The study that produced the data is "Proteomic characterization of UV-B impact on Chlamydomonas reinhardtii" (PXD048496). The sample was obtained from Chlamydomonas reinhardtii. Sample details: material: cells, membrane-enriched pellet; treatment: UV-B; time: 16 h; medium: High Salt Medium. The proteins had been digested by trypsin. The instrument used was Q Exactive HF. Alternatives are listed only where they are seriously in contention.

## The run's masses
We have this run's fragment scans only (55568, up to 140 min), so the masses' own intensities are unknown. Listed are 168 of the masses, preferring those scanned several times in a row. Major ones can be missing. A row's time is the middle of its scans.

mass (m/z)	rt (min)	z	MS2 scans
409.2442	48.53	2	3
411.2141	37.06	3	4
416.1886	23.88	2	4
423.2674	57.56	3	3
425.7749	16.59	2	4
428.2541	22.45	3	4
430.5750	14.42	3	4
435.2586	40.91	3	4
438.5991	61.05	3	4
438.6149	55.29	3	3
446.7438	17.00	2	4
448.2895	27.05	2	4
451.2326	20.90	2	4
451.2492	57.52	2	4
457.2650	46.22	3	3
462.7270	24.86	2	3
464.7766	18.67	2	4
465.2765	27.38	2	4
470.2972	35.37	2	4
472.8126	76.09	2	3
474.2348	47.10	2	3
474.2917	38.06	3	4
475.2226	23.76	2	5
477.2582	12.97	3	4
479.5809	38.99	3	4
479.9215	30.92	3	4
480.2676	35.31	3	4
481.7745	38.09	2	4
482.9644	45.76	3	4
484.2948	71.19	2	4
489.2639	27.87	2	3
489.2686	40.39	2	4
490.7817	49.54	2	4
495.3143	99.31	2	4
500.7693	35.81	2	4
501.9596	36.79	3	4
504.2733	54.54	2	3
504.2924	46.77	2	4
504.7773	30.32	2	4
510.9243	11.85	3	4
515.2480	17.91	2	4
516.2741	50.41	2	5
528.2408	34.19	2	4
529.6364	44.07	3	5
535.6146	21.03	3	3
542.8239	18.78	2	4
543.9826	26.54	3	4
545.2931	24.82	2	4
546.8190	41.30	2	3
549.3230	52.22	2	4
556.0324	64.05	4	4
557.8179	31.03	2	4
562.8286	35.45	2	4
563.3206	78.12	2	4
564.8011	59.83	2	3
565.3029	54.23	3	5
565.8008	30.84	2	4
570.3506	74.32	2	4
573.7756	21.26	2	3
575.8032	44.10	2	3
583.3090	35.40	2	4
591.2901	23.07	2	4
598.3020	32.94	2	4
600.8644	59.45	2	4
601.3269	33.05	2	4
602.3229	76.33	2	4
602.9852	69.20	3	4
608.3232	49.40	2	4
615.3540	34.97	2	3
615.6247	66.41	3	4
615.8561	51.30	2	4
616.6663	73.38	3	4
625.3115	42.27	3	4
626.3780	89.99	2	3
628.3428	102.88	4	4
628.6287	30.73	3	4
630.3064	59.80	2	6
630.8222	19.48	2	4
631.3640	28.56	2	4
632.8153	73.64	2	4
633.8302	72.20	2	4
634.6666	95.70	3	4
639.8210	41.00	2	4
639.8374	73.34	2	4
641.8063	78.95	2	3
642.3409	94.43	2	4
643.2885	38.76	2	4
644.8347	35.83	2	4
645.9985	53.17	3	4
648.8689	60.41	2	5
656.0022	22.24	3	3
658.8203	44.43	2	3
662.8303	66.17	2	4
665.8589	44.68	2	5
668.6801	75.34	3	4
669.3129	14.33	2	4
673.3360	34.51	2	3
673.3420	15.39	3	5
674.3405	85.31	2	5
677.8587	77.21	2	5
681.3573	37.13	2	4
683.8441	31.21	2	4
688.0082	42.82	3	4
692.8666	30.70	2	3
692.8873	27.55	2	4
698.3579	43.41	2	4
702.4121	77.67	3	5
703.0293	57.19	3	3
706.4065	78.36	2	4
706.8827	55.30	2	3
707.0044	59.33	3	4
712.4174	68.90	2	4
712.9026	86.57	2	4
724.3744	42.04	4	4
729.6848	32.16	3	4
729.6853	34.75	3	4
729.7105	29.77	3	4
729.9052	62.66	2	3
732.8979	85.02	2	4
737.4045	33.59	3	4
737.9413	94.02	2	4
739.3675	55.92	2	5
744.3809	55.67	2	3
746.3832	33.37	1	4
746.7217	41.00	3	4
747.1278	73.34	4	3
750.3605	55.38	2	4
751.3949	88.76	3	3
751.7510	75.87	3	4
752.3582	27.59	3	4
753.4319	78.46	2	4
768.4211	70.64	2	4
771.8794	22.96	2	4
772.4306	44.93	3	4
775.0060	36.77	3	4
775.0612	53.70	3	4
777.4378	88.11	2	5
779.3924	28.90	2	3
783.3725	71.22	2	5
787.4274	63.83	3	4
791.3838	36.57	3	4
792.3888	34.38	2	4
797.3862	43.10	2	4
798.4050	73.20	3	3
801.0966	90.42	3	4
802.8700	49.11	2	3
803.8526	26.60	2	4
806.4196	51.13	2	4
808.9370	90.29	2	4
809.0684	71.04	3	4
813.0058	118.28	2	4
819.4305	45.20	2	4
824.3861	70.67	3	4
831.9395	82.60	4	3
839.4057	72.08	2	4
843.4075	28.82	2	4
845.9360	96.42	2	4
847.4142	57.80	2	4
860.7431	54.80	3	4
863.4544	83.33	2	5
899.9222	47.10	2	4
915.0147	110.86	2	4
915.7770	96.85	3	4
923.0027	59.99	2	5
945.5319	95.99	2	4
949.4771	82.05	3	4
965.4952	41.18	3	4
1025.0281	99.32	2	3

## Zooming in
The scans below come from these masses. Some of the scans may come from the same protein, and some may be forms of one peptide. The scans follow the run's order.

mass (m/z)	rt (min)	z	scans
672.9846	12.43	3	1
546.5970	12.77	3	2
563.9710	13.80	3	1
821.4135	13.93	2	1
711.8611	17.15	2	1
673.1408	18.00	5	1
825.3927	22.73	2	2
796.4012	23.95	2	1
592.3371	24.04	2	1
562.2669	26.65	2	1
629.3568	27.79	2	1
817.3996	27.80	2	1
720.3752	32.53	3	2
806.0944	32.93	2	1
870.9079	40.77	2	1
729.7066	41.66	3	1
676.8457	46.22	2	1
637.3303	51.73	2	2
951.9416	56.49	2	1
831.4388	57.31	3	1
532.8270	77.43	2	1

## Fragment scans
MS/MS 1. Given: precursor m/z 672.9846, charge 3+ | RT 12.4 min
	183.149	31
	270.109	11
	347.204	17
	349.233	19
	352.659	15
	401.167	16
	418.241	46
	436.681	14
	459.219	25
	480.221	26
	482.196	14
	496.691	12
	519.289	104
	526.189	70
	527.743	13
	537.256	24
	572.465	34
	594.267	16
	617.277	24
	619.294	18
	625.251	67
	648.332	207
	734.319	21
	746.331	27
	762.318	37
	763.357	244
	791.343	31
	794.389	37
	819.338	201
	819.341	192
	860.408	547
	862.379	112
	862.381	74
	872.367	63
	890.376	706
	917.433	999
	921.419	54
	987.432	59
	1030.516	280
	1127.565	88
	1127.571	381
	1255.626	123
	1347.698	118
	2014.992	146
Matched peaks: {"internal GPD": 270.109, "y3": 347.204, "b8-H2O^2+": 401.167, "y4": 418.241, "b9-H2O^2+": 436.681, "y9^2+": 459.219, "y5": 519.289, "b5": 526.189, "y6": 648.332, "a7": 734.319, "y7-NH3": 746.331, "b7": 762.318, "y7": 763.357, "b16-H2O^2+": 791.343, "b8": 819.338, "y8": 860.408, "b18-H2O^2+": 862.381, "b9-H2O": 872.367, "b9": 890.376, "y9": 917.433, "b10": 987.432, "y10": 1030.516, "y11": 1127.571, "y13": 1255.626}
Possible identities:
1) ADSHDVHGAPLGPDETAATR, probability 0.99
Source protein: transketolase (CHLRE_02g080200v5, A8IAN1)

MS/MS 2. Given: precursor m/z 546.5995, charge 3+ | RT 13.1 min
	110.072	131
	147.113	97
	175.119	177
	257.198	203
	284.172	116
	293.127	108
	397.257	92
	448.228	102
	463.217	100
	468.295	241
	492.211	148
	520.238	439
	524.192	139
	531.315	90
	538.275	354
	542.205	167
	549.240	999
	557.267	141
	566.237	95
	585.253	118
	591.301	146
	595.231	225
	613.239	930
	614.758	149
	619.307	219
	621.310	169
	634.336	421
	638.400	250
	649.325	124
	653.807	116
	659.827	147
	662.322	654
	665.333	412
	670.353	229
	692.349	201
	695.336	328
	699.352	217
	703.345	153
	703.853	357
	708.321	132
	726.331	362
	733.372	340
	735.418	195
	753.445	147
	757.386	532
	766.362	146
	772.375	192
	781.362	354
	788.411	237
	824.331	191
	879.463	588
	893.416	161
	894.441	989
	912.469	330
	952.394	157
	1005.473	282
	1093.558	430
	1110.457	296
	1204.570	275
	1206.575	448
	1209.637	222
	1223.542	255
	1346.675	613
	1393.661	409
Matched peaks: {"imm. H": 110.072, "y1": 147.113, "y2": 284.172, "y3": 397.257, "y8-NH3^2+": 448.228, "y4": 468.295, "b5-H2O": 524.192, "b5": 542.205, "b6-CH4SO": 549.240, "b6-H2O": 595.231, "b6": 613.239, "y6": 638.400, "b7-H2O": 708.321, "b7": 726.331, "y7-NH3": 735.418, "y8": 912.469, "b12-H2O": 1223.542}
Possible identities:
1) EHAM(ox)GAIC(cam)NGIALHK, probability 0.99
Source protein: transketolase (CHLRE_02g080200v5, A8IAN1)
Apparently also in the isolation window: SADGDEGGRHQLIGATVGSDNK (4+), giving y4 463.217, y5 520.238, y6 619.307, b11 1110.457

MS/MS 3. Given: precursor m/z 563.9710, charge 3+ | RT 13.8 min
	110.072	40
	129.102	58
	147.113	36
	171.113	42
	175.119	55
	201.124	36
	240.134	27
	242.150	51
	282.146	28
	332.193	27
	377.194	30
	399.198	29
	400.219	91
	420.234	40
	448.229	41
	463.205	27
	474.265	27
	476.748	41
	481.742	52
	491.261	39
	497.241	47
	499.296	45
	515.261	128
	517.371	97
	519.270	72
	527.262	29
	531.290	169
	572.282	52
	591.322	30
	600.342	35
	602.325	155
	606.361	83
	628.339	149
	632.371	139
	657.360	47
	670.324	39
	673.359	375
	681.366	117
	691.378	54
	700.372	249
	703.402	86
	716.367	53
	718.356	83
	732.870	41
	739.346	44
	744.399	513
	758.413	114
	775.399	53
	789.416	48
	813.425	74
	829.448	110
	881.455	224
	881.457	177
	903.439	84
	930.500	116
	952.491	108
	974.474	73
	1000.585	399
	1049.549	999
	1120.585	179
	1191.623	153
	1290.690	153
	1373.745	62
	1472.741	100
Matched peaks: {"imm. H": 110.072, "y1-H2O": 129.102, "y1": 147.113, "internal AV": 171.113, "b2": 201.124, "internal AAP": 240.134, "internal LQ": 242.150, "y4": 332.193, "internal APAH": 377.194, "b4": 400.219, "internal PAHAA": 448.229, "y6": 474.265, "y12^2+": 476.748, "internal PAHAAA": 519.270, "y7": 531.290, "y8": 602.325, "y9": 673.359, "y17^2+": 681.366, "y10": 744.399, "y11": 881.457, "y12": 952.491, "y13": 1049.549, "y14": 1120.585, "y15": 1191.623, "y16": 1290.690}
Possible identities:
1) SLQAVAAPAHAAAGAAGGAK, probability 0.99
Source protein: Uncharacterized protein (CHLRE_07g332300v5, A0A2K3DJX6)

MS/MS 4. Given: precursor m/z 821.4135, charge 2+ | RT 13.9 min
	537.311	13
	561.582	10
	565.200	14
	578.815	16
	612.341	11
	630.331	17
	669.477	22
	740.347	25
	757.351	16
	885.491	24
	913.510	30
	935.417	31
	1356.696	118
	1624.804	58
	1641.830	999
Matched peaks: {"y12^2+": 578.815, "y7": 630.331, "b7": 757.351, "y10": 885.491, "y14": 1356.696, "precursor": 1641.830}
Possible identities:
1) VADAERDAALGNGGLGR, probability 0.90
Source protein: Alpha-1,4 glucan phosphorylase (PHOA, Q2VA40)

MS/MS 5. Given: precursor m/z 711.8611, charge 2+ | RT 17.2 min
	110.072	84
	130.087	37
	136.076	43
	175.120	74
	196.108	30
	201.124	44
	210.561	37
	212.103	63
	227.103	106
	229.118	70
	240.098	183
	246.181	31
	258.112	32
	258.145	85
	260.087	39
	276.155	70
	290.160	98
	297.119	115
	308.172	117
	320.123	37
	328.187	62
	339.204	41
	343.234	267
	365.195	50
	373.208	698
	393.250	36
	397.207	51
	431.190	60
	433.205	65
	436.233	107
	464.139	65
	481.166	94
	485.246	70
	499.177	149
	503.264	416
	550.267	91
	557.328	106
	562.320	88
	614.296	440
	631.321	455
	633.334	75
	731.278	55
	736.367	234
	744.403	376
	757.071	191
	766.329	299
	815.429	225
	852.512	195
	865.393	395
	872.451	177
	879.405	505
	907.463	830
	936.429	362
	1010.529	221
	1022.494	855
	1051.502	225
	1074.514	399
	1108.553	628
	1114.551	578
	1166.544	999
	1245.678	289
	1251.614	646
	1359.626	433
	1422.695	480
Matched peaks: {"imm. H": 110.072, "y1-NH3": 130.087, "y2-H2O": 258.145, "y2": 276.155, "b3-H2O": 290.160, "b3": 308.172, "b4": 365.195, "y3": 373.208, "b8^2+": 433.205, "b5": 436.233, "y8-NH3^2+": 485.246, "b6": 550.267, "y5": 557.328, "b8": 865.393, "y7": 872.451, "b9": 936.429, "y10": 1114.551, "y11": 1251.614}
Possible identities:
1) AVHGANWEALPEK selected as M+1, probability 0.99
Source protein: Alpha-1,4 glucan phosphorylase (PHOA, Q2VA40)

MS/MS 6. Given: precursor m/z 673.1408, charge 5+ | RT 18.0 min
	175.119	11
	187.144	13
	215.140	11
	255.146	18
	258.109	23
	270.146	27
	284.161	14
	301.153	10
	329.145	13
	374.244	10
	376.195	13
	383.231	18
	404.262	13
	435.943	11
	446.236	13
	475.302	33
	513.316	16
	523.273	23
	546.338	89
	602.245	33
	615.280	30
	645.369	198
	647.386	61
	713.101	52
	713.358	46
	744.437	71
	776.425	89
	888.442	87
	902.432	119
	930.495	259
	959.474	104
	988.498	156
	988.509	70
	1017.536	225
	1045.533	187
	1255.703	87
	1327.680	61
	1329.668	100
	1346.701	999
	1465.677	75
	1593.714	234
Matched peaks: {"b3-H2O": 270.146, "b4-H2O": 383.231, "y3": 404.262, "y8^2+": 446.236, "y4": 475.302, "y10^2+": 523.273, "y5": 546.338, "y6": 647.386, "y7": 776.425, "y9": 988.509, "y10": 1045.533}
Possible identities:
1) VSTLIGYGSPNKADSHDVHGAPLGPDETAATRK, probability 0.90
Source protein: transketolase (CHLRE_02g080200v5, A8IAN1)
Apparently also in the isolation window: AADASGEVGVLSGGR (2+), giving y1 175.119, b3 258.109, b4 329.145, y4 376.195, b7 602.245, y7 645.369, y8 744.437, y11 1017.536

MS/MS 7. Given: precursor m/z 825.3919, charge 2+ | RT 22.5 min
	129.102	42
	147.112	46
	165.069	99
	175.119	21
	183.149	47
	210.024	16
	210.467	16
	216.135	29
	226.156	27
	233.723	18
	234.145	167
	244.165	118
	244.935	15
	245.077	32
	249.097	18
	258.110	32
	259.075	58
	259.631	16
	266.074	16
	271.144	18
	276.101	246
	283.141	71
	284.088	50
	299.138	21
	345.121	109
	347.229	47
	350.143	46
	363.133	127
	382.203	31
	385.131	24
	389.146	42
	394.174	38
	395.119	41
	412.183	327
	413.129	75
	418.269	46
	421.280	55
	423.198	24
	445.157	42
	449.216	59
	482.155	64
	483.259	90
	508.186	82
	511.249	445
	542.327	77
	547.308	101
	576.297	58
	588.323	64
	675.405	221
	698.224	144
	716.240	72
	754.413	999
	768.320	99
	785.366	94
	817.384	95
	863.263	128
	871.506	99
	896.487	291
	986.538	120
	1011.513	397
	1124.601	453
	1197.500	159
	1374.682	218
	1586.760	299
Matched peaks: {"y1-H2O": 129.102, "y1": 147.112, "y2-H2O": 226.156, "y2": 244.165, "internal QE": 258.110, "b2-NH3": 259.075, "b2": 276.101, "internal PGQ": 283.141, "b3-H2O": 345.121, "b3": 363.133, "internal PGQE": 412.183, "b4-H2O": 508.186, "internal PGQEV": 511.249, "y7": 754.413, "y9": 896.487, "y10": 1011.513, "y11": 1124.601, "y13": 1374.682}
Possible identities:
1) M(ox)QSYLDAAPGQEVPK, probability 0.99
Source protein: Chlorophyll a-b binding protein, chloroplastic (CHLRE_10g454734v5, A0A2K3DBG0)

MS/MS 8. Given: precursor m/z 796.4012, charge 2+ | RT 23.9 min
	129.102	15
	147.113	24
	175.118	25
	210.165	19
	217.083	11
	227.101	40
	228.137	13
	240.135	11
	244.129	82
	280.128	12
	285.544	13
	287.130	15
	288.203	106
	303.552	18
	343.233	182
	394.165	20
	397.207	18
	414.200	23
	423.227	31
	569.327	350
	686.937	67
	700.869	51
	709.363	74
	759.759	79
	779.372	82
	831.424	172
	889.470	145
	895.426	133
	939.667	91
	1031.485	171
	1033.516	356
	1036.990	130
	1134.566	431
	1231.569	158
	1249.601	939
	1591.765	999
Matched peaks: {"y1": 175.118, "internal DT": 217.083, "b3": 244.129, "y2": 288.203, "y9": 889.470, "y11": 1033.516, "y12": 1134.566, "y13-H2O": 1231.569, "y13": 1249.601}
Possible identities:
1) SGVVDTGSGGSVVSDIR, probability 0.90
Source protein: procollagen-proline 4-dioxygenase (CHLRE_14g626200v5, A0A2K3CYD1)

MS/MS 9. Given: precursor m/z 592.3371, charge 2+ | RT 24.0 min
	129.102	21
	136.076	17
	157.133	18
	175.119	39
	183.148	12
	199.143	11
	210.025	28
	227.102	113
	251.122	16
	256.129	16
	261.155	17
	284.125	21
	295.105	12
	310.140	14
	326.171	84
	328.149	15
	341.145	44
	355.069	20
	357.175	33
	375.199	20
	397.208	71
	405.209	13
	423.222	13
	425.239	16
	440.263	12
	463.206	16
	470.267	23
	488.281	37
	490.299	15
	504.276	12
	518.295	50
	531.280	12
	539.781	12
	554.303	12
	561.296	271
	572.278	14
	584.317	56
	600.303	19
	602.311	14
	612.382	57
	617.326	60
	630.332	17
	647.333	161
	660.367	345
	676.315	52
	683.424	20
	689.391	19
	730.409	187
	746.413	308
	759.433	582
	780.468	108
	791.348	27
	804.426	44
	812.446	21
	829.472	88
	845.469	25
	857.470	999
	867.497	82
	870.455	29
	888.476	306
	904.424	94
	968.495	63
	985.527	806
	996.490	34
Matched peaks: {"y1": 175.119, "b2": 199.143, "internal PE": 227.102, "internal VPE": 326.171, "y3": 405.209, "b4": 425.239, "y4": 504.276, "y5": 561.296, "y6": 660.367, "y7": 759.433, "y8": 888.476, "y9-NH3": 968.495, "y9": 985.527}
Possible identities:
1) VVPEVVGVTER, probability 0.99
Source protein: Iar1 InvA related Kinesin (iar1, Q7X931)
Apparently also in the isolation window: TPEPIETLER (2+), giving b3 328.149, y4 518.295, y5 647.333, y7 857.470

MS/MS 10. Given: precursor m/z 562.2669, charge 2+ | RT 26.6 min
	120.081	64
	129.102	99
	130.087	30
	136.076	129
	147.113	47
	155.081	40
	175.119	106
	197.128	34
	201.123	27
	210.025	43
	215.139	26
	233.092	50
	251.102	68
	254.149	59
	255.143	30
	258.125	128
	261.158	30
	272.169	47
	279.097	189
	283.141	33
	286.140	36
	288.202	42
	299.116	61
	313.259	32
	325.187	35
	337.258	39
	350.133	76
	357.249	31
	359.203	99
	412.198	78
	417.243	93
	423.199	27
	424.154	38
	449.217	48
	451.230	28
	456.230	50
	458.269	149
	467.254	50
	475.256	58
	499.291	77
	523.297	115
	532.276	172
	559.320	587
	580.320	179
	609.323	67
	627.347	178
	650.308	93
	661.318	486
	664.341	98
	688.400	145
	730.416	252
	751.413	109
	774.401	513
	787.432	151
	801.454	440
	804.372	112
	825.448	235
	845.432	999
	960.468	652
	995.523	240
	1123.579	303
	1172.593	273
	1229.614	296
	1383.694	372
Matched peaks: {"imm. Y": 136.076, "y1": 175.119, "a2": 251.102, "y4-NH3^2+": 258.125, "b2": 279.097, "y2": 288.202, "b3": 350.133, "y3": 417.243, "y4": 532.276, "y5": 661.318, "y6": 774.401, "y7": 845.432, "y8": 960.468}
Possible identities:
1) YDALEDELR, probability 0.99
Source protein: CCR4-NOT transcription complex subunit 3 (CHLRE_04g227350v5, A0A2K3DUR5)

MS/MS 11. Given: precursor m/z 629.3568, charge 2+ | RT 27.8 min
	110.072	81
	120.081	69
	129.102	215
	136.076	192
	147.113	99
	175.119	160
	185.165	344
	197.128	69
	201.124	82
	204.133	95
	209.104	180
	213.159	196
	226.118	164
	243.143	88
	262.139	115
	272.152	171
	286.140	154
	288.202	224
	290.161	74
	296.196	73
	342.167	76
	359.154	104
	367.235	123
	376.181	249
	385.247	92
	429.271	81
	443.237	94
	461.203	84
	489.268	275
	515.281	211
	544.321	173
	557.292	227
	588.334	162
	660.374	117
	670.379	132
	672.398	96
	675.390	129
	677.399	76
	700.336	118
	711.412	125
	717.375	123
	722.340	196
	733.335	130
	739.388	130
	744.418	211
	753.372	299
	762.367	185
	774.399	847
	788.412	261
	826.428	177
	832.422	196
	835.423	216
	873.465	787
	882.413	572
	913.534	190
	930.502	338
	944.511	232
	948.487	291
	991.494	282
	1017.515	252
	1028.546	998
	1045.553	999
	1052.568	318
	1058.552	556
Matched peaks: {"a2": 185.165, "internal VT": 201.124, "b2": 213.159, "internal NK": 243.143, "y2": 262.139, "internal VGE": 286.140, "b3-H2O": 296.196, "y3-NH3": 359.154, "b4-H2O": 367.235, "y3": 376.181, "b4": 385.247, "y4": 489.268, "y5": 588.334, "b7": 670.379, "y6": 717.375, "y7": 774.399, "y8": 873.465, "y9": 944.511, "y10": 1045.553}
Possible identities:
1) LVTAVGEVINKD, probability 0.99
Source protein: Alpha-1,4 glucan phosphorylase (PHOA, Q2VA40)

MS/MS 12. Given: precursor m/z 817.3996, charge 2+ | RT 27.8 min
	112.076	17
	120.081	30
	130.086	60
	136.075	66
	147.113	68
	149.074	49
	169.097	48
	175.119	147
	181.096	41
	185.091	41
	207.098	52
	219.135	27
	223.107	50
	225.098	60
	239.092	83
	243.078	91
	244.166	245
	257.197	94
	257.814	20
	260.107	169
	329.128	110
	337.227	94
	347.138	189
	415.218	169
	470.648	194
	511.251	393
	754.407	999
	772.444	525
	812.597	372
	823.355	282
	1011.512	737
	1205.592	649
Compared with scan 7, this peptide measures about 15.98 Da lighter. Recurring here: scan 7's y1, y2, y7 and y10. Moved by the same mass: scan 7's b3 to 347.138.
Matched peaks: {"y1-NH3": 130.086, "imm. Y": 136.075, "y1": 147.113, "internal AP": 169.097, "b2-NH3": 243.078, "y2": 244.166, "b2": 260.107, "b3-H2O": 329.128, "b3": 347.138, "internal PGQEV": 511.251, "y7": 754.407, "y10": 1011.512}
Possible identities:
1) MQSYLDAAPGQEVPK, probability 0.90
Source protein: Chlorophyll a-b binding protein, chloroplastic (CHLRE_10g454734v5, A0A2K3DBG0)

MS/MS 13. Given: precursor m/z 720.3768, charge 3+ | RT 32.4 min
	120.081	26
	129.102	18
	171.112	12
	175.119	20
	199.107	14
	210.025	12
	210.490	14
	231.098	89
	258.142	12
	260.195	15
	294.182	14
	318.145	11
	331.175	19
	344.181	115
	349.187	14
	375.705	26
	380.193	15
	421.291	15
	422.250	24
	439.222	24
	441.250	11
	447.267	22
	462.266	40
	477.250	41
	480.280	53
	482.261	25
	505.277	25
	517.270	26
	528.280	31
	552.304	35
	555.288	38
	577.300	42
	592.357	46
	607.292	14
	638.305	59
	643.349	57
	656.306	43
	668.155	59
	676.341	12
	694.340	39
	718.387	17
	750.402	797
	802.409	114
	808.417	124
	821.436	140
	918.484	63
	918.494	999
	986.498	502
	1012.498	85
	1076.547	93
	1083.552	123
Matched peaks: {"imm. F": 120.081, "y1-H2O": 129.102, "internal GI": 171.112, "internal PT": 199.107, "y2-H2O": 258.142, "y6^2+": 375.705, "b4": 422.250, "y3": 439.222, "internal PAPTL": 480.280, "y4": 552.304, "b6": 592.357, "y13^2+": 676.341, "y6": 750.402, "b8": 808.417, "y7": 821.436, "y8": 918.494, "y10": 1076.547, "b11": 1083.552}
Possible identities:
1) GKHVGIDTFGASAPAPTLYEK, probability 0.90
Source protein: transketolase (CHLRE_02g080200v5, A8IAN1)

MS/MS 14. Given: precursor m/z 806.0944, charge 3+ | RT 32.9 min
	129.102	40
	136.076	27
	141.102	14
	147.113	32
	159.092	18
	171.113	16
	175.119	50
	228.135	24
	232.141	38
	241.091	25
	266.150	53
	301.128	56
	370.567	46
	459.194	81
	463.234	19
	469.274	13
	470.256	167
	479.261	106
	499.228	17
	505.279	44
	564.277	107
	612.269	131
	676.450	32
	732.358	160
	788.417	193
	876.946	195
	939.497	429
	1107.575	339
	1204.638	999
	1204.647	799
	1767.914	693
Matched peaks: {"internal LG": 171.113, "y1": 175.119, "y2": 232.141, "internal APP": 266.150, "y10^2+": 470.256, "b6": 479.261, "internal PPGPSQ": 564.277, "y10": 939.497, "y12": 1107.575, "y13": 1204.647, "y19": 1767.914}
Possible identities:
1) GAPPGVPAPPGPSQPPAPGTQLGPGGR selected as M+2, probability 0.90
Source protein: CCR4-NOT transcription complex subunit 3 (CHLRE_04g227350v5, A0A2K3DUR5)

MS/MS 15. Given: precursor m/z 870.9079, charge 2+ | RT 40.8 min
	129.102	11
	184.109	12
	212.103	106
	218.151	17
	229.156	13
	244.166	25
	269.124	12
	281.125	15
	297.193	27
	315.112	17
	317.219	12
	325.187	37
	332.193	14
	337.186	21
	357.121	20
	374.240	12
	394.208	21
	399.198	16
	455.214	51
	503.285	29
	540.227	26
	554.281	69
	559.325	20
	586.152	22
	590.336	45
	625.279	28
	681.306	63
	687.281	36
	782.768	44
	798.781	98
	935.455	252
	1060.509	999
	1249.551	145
Matched peaks: {"y1-H2O": 129.102, "internal PN-CO": 184.109, "internal PN": 212.103, "y2": 218.151, "y3": 317.219, "internal PNI": 325.187, "b3": 357.121, "y4": 374.240, "y5": 503.285, "b6": 681.306, "internal PNC(cam)SVE": 687.281, "y10": 1060.509}
Possible identities:
1) (pyro)-QNMPNIPNC(cam)SVEGVAK, probability 0.90
Source protein: transketolase (CHLRE_02g080200v5, A8IAN1)

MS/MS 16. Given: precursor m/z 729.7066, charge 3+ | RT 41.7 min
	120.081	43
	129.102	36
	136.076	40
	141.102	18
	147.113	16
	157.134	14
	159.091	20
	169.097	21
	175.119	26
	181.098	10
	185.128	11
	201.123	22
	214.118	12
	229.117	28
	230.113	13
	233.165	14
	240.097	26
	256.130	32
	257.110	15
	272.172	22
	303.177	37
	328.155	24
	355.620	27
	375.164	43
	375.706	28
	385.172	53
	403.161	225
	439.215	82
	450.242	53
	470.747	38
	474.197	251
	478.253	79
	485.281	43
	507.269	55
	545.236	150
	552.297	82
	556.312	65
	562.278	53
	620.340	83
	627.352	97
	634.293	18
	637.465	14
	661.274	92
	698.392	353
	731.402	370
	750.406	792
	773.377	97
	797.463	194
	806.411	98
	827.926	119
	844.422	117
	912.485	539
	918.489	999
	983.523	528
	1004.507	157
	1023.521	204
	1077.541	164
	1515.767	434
Matched peaks: {"imm. F": 120.081, "y1-H2O": 129.102, "imm. Y": 136.076, "y1": 147.113, "b2": 214.118, "internal ASA": 230.113, "internal SAP": 256.130, "y6^2+": 375.706, "y3": 439.215, "b4": 450.242, "b5": 507.269, "y4": 552.297, "b6": 620.340, "y6": 750.406, "y8": 918.489}
Possible identities:
1) (fo)-GKHVGIDTFGASAPAPTLYEK, probability 0.35
Source protein: transketolase (CHLRE_02g080200v5, A8IAN1), if the peptide is right

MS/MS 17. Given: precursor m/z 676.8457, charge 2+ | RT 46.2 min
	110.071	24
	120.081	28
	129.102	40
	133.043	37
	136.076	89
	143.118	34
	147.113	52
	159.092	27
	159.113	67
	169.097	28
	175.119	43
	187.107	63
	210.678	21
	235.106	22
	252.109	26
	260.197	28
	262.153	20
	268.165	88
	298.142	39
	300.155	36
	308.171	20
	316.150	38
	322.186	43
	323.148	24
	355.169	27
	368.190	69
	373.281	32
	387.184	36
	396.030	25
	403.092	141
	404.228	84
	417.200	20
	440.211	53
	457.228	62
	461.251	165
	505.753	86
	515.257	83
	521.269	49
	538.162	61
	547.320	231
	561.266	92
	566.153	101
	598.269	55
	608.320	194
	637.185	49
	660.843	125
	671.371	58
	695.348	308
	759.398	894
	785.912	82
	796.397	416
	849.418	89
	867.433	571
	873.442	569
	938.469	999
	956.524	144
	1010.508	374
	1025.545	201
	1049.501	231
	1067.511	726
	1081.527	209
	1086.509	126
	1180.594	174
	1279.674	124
Matched peaks: {"imm. F": 120.081, "y1-H2O": 129.102, "y1": 147.113, "imm. W": 159.092, "a2": 159.113, "b2-H2O": 169.097, "b2": 187.107, "internal SF": 235.106, "b3-H2O": 268.165, "internal VEA": 300.155, "internal SVE": 316.150, "internal SVEA": 387.184, "y3": 404.228, "y4": 461.251, "y5": 608.320, "y6": 695.348, "y7": 796.397, "y8-H2O": 849.418, "y8": 867.433, "y9": 938.469, "y10-H2O": 1049.501, "y10": 1067.511}
Possible identities:
1) VSVEAATSFGWAK, probability 0.99
Source protein: transketolase (CHLRE_02g080200v5, A8IAN1)

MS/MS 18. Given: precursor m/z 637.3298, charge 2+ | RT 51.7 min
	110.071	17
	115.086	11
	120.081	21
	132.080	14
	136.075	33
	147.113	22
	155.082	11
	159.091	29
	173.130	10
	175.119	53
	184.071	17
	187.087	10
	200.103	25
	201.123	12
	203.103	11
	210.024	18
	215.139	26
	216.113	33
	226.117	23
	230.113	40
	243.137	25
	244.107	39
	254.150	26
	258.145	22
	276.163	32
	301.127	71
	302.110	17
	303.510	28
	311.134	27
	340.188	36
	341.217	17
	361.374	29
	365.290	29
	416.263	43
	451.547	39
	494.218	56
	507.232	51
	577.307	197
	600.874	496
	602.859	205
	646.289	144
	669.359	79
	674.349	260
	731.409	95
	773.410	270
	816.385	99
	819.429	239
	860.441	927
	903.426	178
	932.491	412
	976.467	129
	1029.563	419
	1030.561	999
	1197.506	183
Matched peaks: {"imm. W": 159.091, "internal LS-CO": 173.130, "y1": 175.119, "internal LS": 201.123, "a2": 216.113, "b2": 244.107, "internal GLS": 258.145, "b3": 301.127, "y3": 416.263, "y5": 674.349, "y6": 773.410, "y7": 860.441, "y9": 1030.561}
Possible identities:
1) GWGLSVEELQR, probability 0.99
Source protein: Alanine aminotransferase (Q42685)

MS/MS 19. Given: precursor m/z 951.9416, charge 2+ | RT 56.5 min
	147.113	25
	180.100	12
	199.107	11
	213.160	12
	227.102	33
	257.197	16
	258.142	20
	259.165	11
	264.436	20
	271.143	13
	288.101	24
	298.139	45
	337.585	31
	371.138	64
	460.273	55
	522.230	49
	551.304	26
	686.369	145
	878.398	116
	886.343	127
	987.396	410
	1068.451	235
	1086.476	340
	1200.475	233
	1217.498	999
Matched peaks: {"y1": 147.113, "internal PE-CO": 199.107, "internal PE": 227.102, "y2-H2O": 258.142, "internal PEA": 298.139, "b3": 371.138, "y4": 460.273, "y6": 686.369, "b7": 886.343, "b8": 987.396, "b9-H2O": 1068.451, "b9": 1086.476, "b10-NH3": 1200.475, "b10": 1217.498}
Possible identities:
1) C(cam)LN(-nh3)YTNHTVMPEALEK, probability 0.35
Source protein: Alpha-1,4 glucan phosphorylase (PHOA, Q2VA40), if the peptide is right

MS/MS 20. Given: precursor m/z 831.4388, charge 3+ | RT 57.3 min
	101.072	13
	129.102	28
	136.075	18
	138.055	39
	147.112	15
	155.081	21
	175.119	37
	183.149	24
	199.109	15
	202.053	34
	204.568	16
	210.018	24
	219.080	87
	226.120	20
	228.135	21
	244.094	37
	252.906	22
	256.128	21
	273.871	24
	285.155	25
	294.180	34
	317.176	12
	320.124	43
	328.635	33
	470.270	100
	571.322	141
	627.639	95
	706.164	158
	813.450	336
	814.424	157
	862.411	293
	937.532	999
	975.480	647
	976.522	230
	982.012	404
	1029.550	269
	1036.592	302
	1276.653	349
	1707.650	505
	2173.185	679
Matched peaks: {"imm. Y": 136.075, "b2-CH4SO": 155.081, "y1": 175.119, "b2": 219.080, "b3-CH4SO": 256.128, "b3": 320.124, "y4": 470.270, "y5": 571.322, "y7": 813.450, "y8": 976.522, "y18^2+": 982.012, "y19-H2O^2+": 1029.550, "y20": 2173.185}
Possible identities:
1) AM(ox)TPLTGTVATTLNKYEITPTPR, probability 0.90
Source protein: Reticulon-like protein (CHLRE_16g689087v5, A8JAH1)

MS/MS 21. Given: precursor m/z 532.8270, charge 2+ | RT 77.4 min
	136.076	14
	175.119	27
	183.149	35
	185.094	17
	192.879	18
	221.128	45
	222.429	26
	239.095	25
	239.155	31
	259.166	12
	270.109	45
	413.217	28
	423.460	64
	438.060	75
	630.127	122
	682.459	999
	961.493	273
Matched peaks: {"y1": 175.119, "b3": 270.109, "y6": 682.459}
Possible identities:
1) DGPLPLALLR, probability 0.90
Source protein: EF-hand domain-containing protein (CHLRE_06g306700v5, A0A2K3DRD3)

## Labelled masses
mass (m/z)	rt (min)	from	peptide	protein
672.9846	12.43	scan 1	ADSHDVHGAPLGPDETAATR	transketolase (A8IAN1)
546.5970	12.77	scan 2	EHAM(ox)GAIC(cam)NGIALHK	transketolase (A8IAN1)
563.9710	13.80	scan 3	SLQAVAAPAHAAAGAAGGAK	Uncharacterized protein (A0A2K3DJX6)
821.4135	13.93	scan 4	VADAERDAALGNGGLGR	PHOA
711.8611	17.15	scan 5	AVHGANWEALPEK selected as M+1	PHOA
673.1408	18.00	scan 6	VSTLIGYGSPNKADSHDVHGAPLGPDETAATRK	transketolase (A8IAN1)
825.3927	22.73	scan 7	M(ox)QSYLDAAPGQEVPK	Chlorophyll a-b binding protein, chloroplastic (A0A2K3DBG0)
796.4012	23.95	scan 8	SGVVDTGSGGSVVSDIR	procollagen-proline 4-dioxygenase (A0A2K3CYD1)
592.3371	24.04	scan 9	VVPEVVGVTER	iar1
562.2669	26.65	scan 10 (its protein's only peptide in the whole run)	YDALEDELR	CCR4-NOT transcription complex subunit 3 (A0A2K3DUR5) (rests on one peptide)
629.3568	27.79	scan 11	LVTAVGEVINKD	PHOA
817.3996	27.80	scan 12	MQSYLDAAPGQEVPK	Chlorophyll a-b binding protein, chloroplastic (A0A2K3DBG0)
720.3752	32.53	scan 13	GKHVGIDTFGASAPAPTLYEK	transketolase (A8IAN1)
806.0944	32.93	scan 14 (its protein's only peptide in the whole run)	GAPPGVPAPPGPSQPPAPGTQLGPGGR selected as M+2	CCR4-NOT transcription complex subunit 3 (A0A2K3DUR5) (rests on one peptide)
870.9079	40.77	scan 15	(pyro)-QNMPNIPNC(cam)SVEGVAK	transketolase (A8IAN1)
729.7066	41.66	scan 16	(fo)-GKHVGIDTFGASAPAPTLYEK (only a guess)	transketolase (A8IAN1), if the peptide is right
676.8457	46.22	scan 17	VSVEAATSFGWAK	transketolase (A8IAN1)
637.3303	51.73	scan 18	GWGLSVEELQR	Alanine aminotransferase (Q42685)
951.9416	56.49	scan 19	C(cam)LN(-nh3)YTNHTVMPEALEK (only a guess)	PHOA, if the peptide is right
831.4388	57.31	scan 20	AM(ox)TPLTGTVATTLNKYEITPTPR	Reticulon-like protein (A8JAH1)
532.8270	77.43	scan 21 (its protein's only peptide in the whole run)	DGPLPLALLR	EF-hand domain-containing protein (A0A2K3DRD3) (rests on one peptide)

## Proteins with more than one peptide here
- Scans 1, 2, 6, 13, 15 and 17: 6 peptides of transketolase (CHLRE_02g080200v5, A8IAN1). These scans cover residues 297-329, 463-477, 574-589, 662-674 and 680-700 of its 718 residues. Scan 16 may belong here too.
- Scans 4, 5 and 11: 3 peptides of Alpha-1,4 glucan phosphorylase (PHOA, Q2VA40). These scans cover residues 151-167, 346-358 and 662-673 of its 872 residues. Scan 19 may belong here too.
- Scans 10 and 14: 2 peptides of CCR4-NOT transcription complex subunit 3 (CHLRE_04g227350v5, A0A2K3DUR5). These scans cover residues 392-418 and 739-747 of its 769 residues.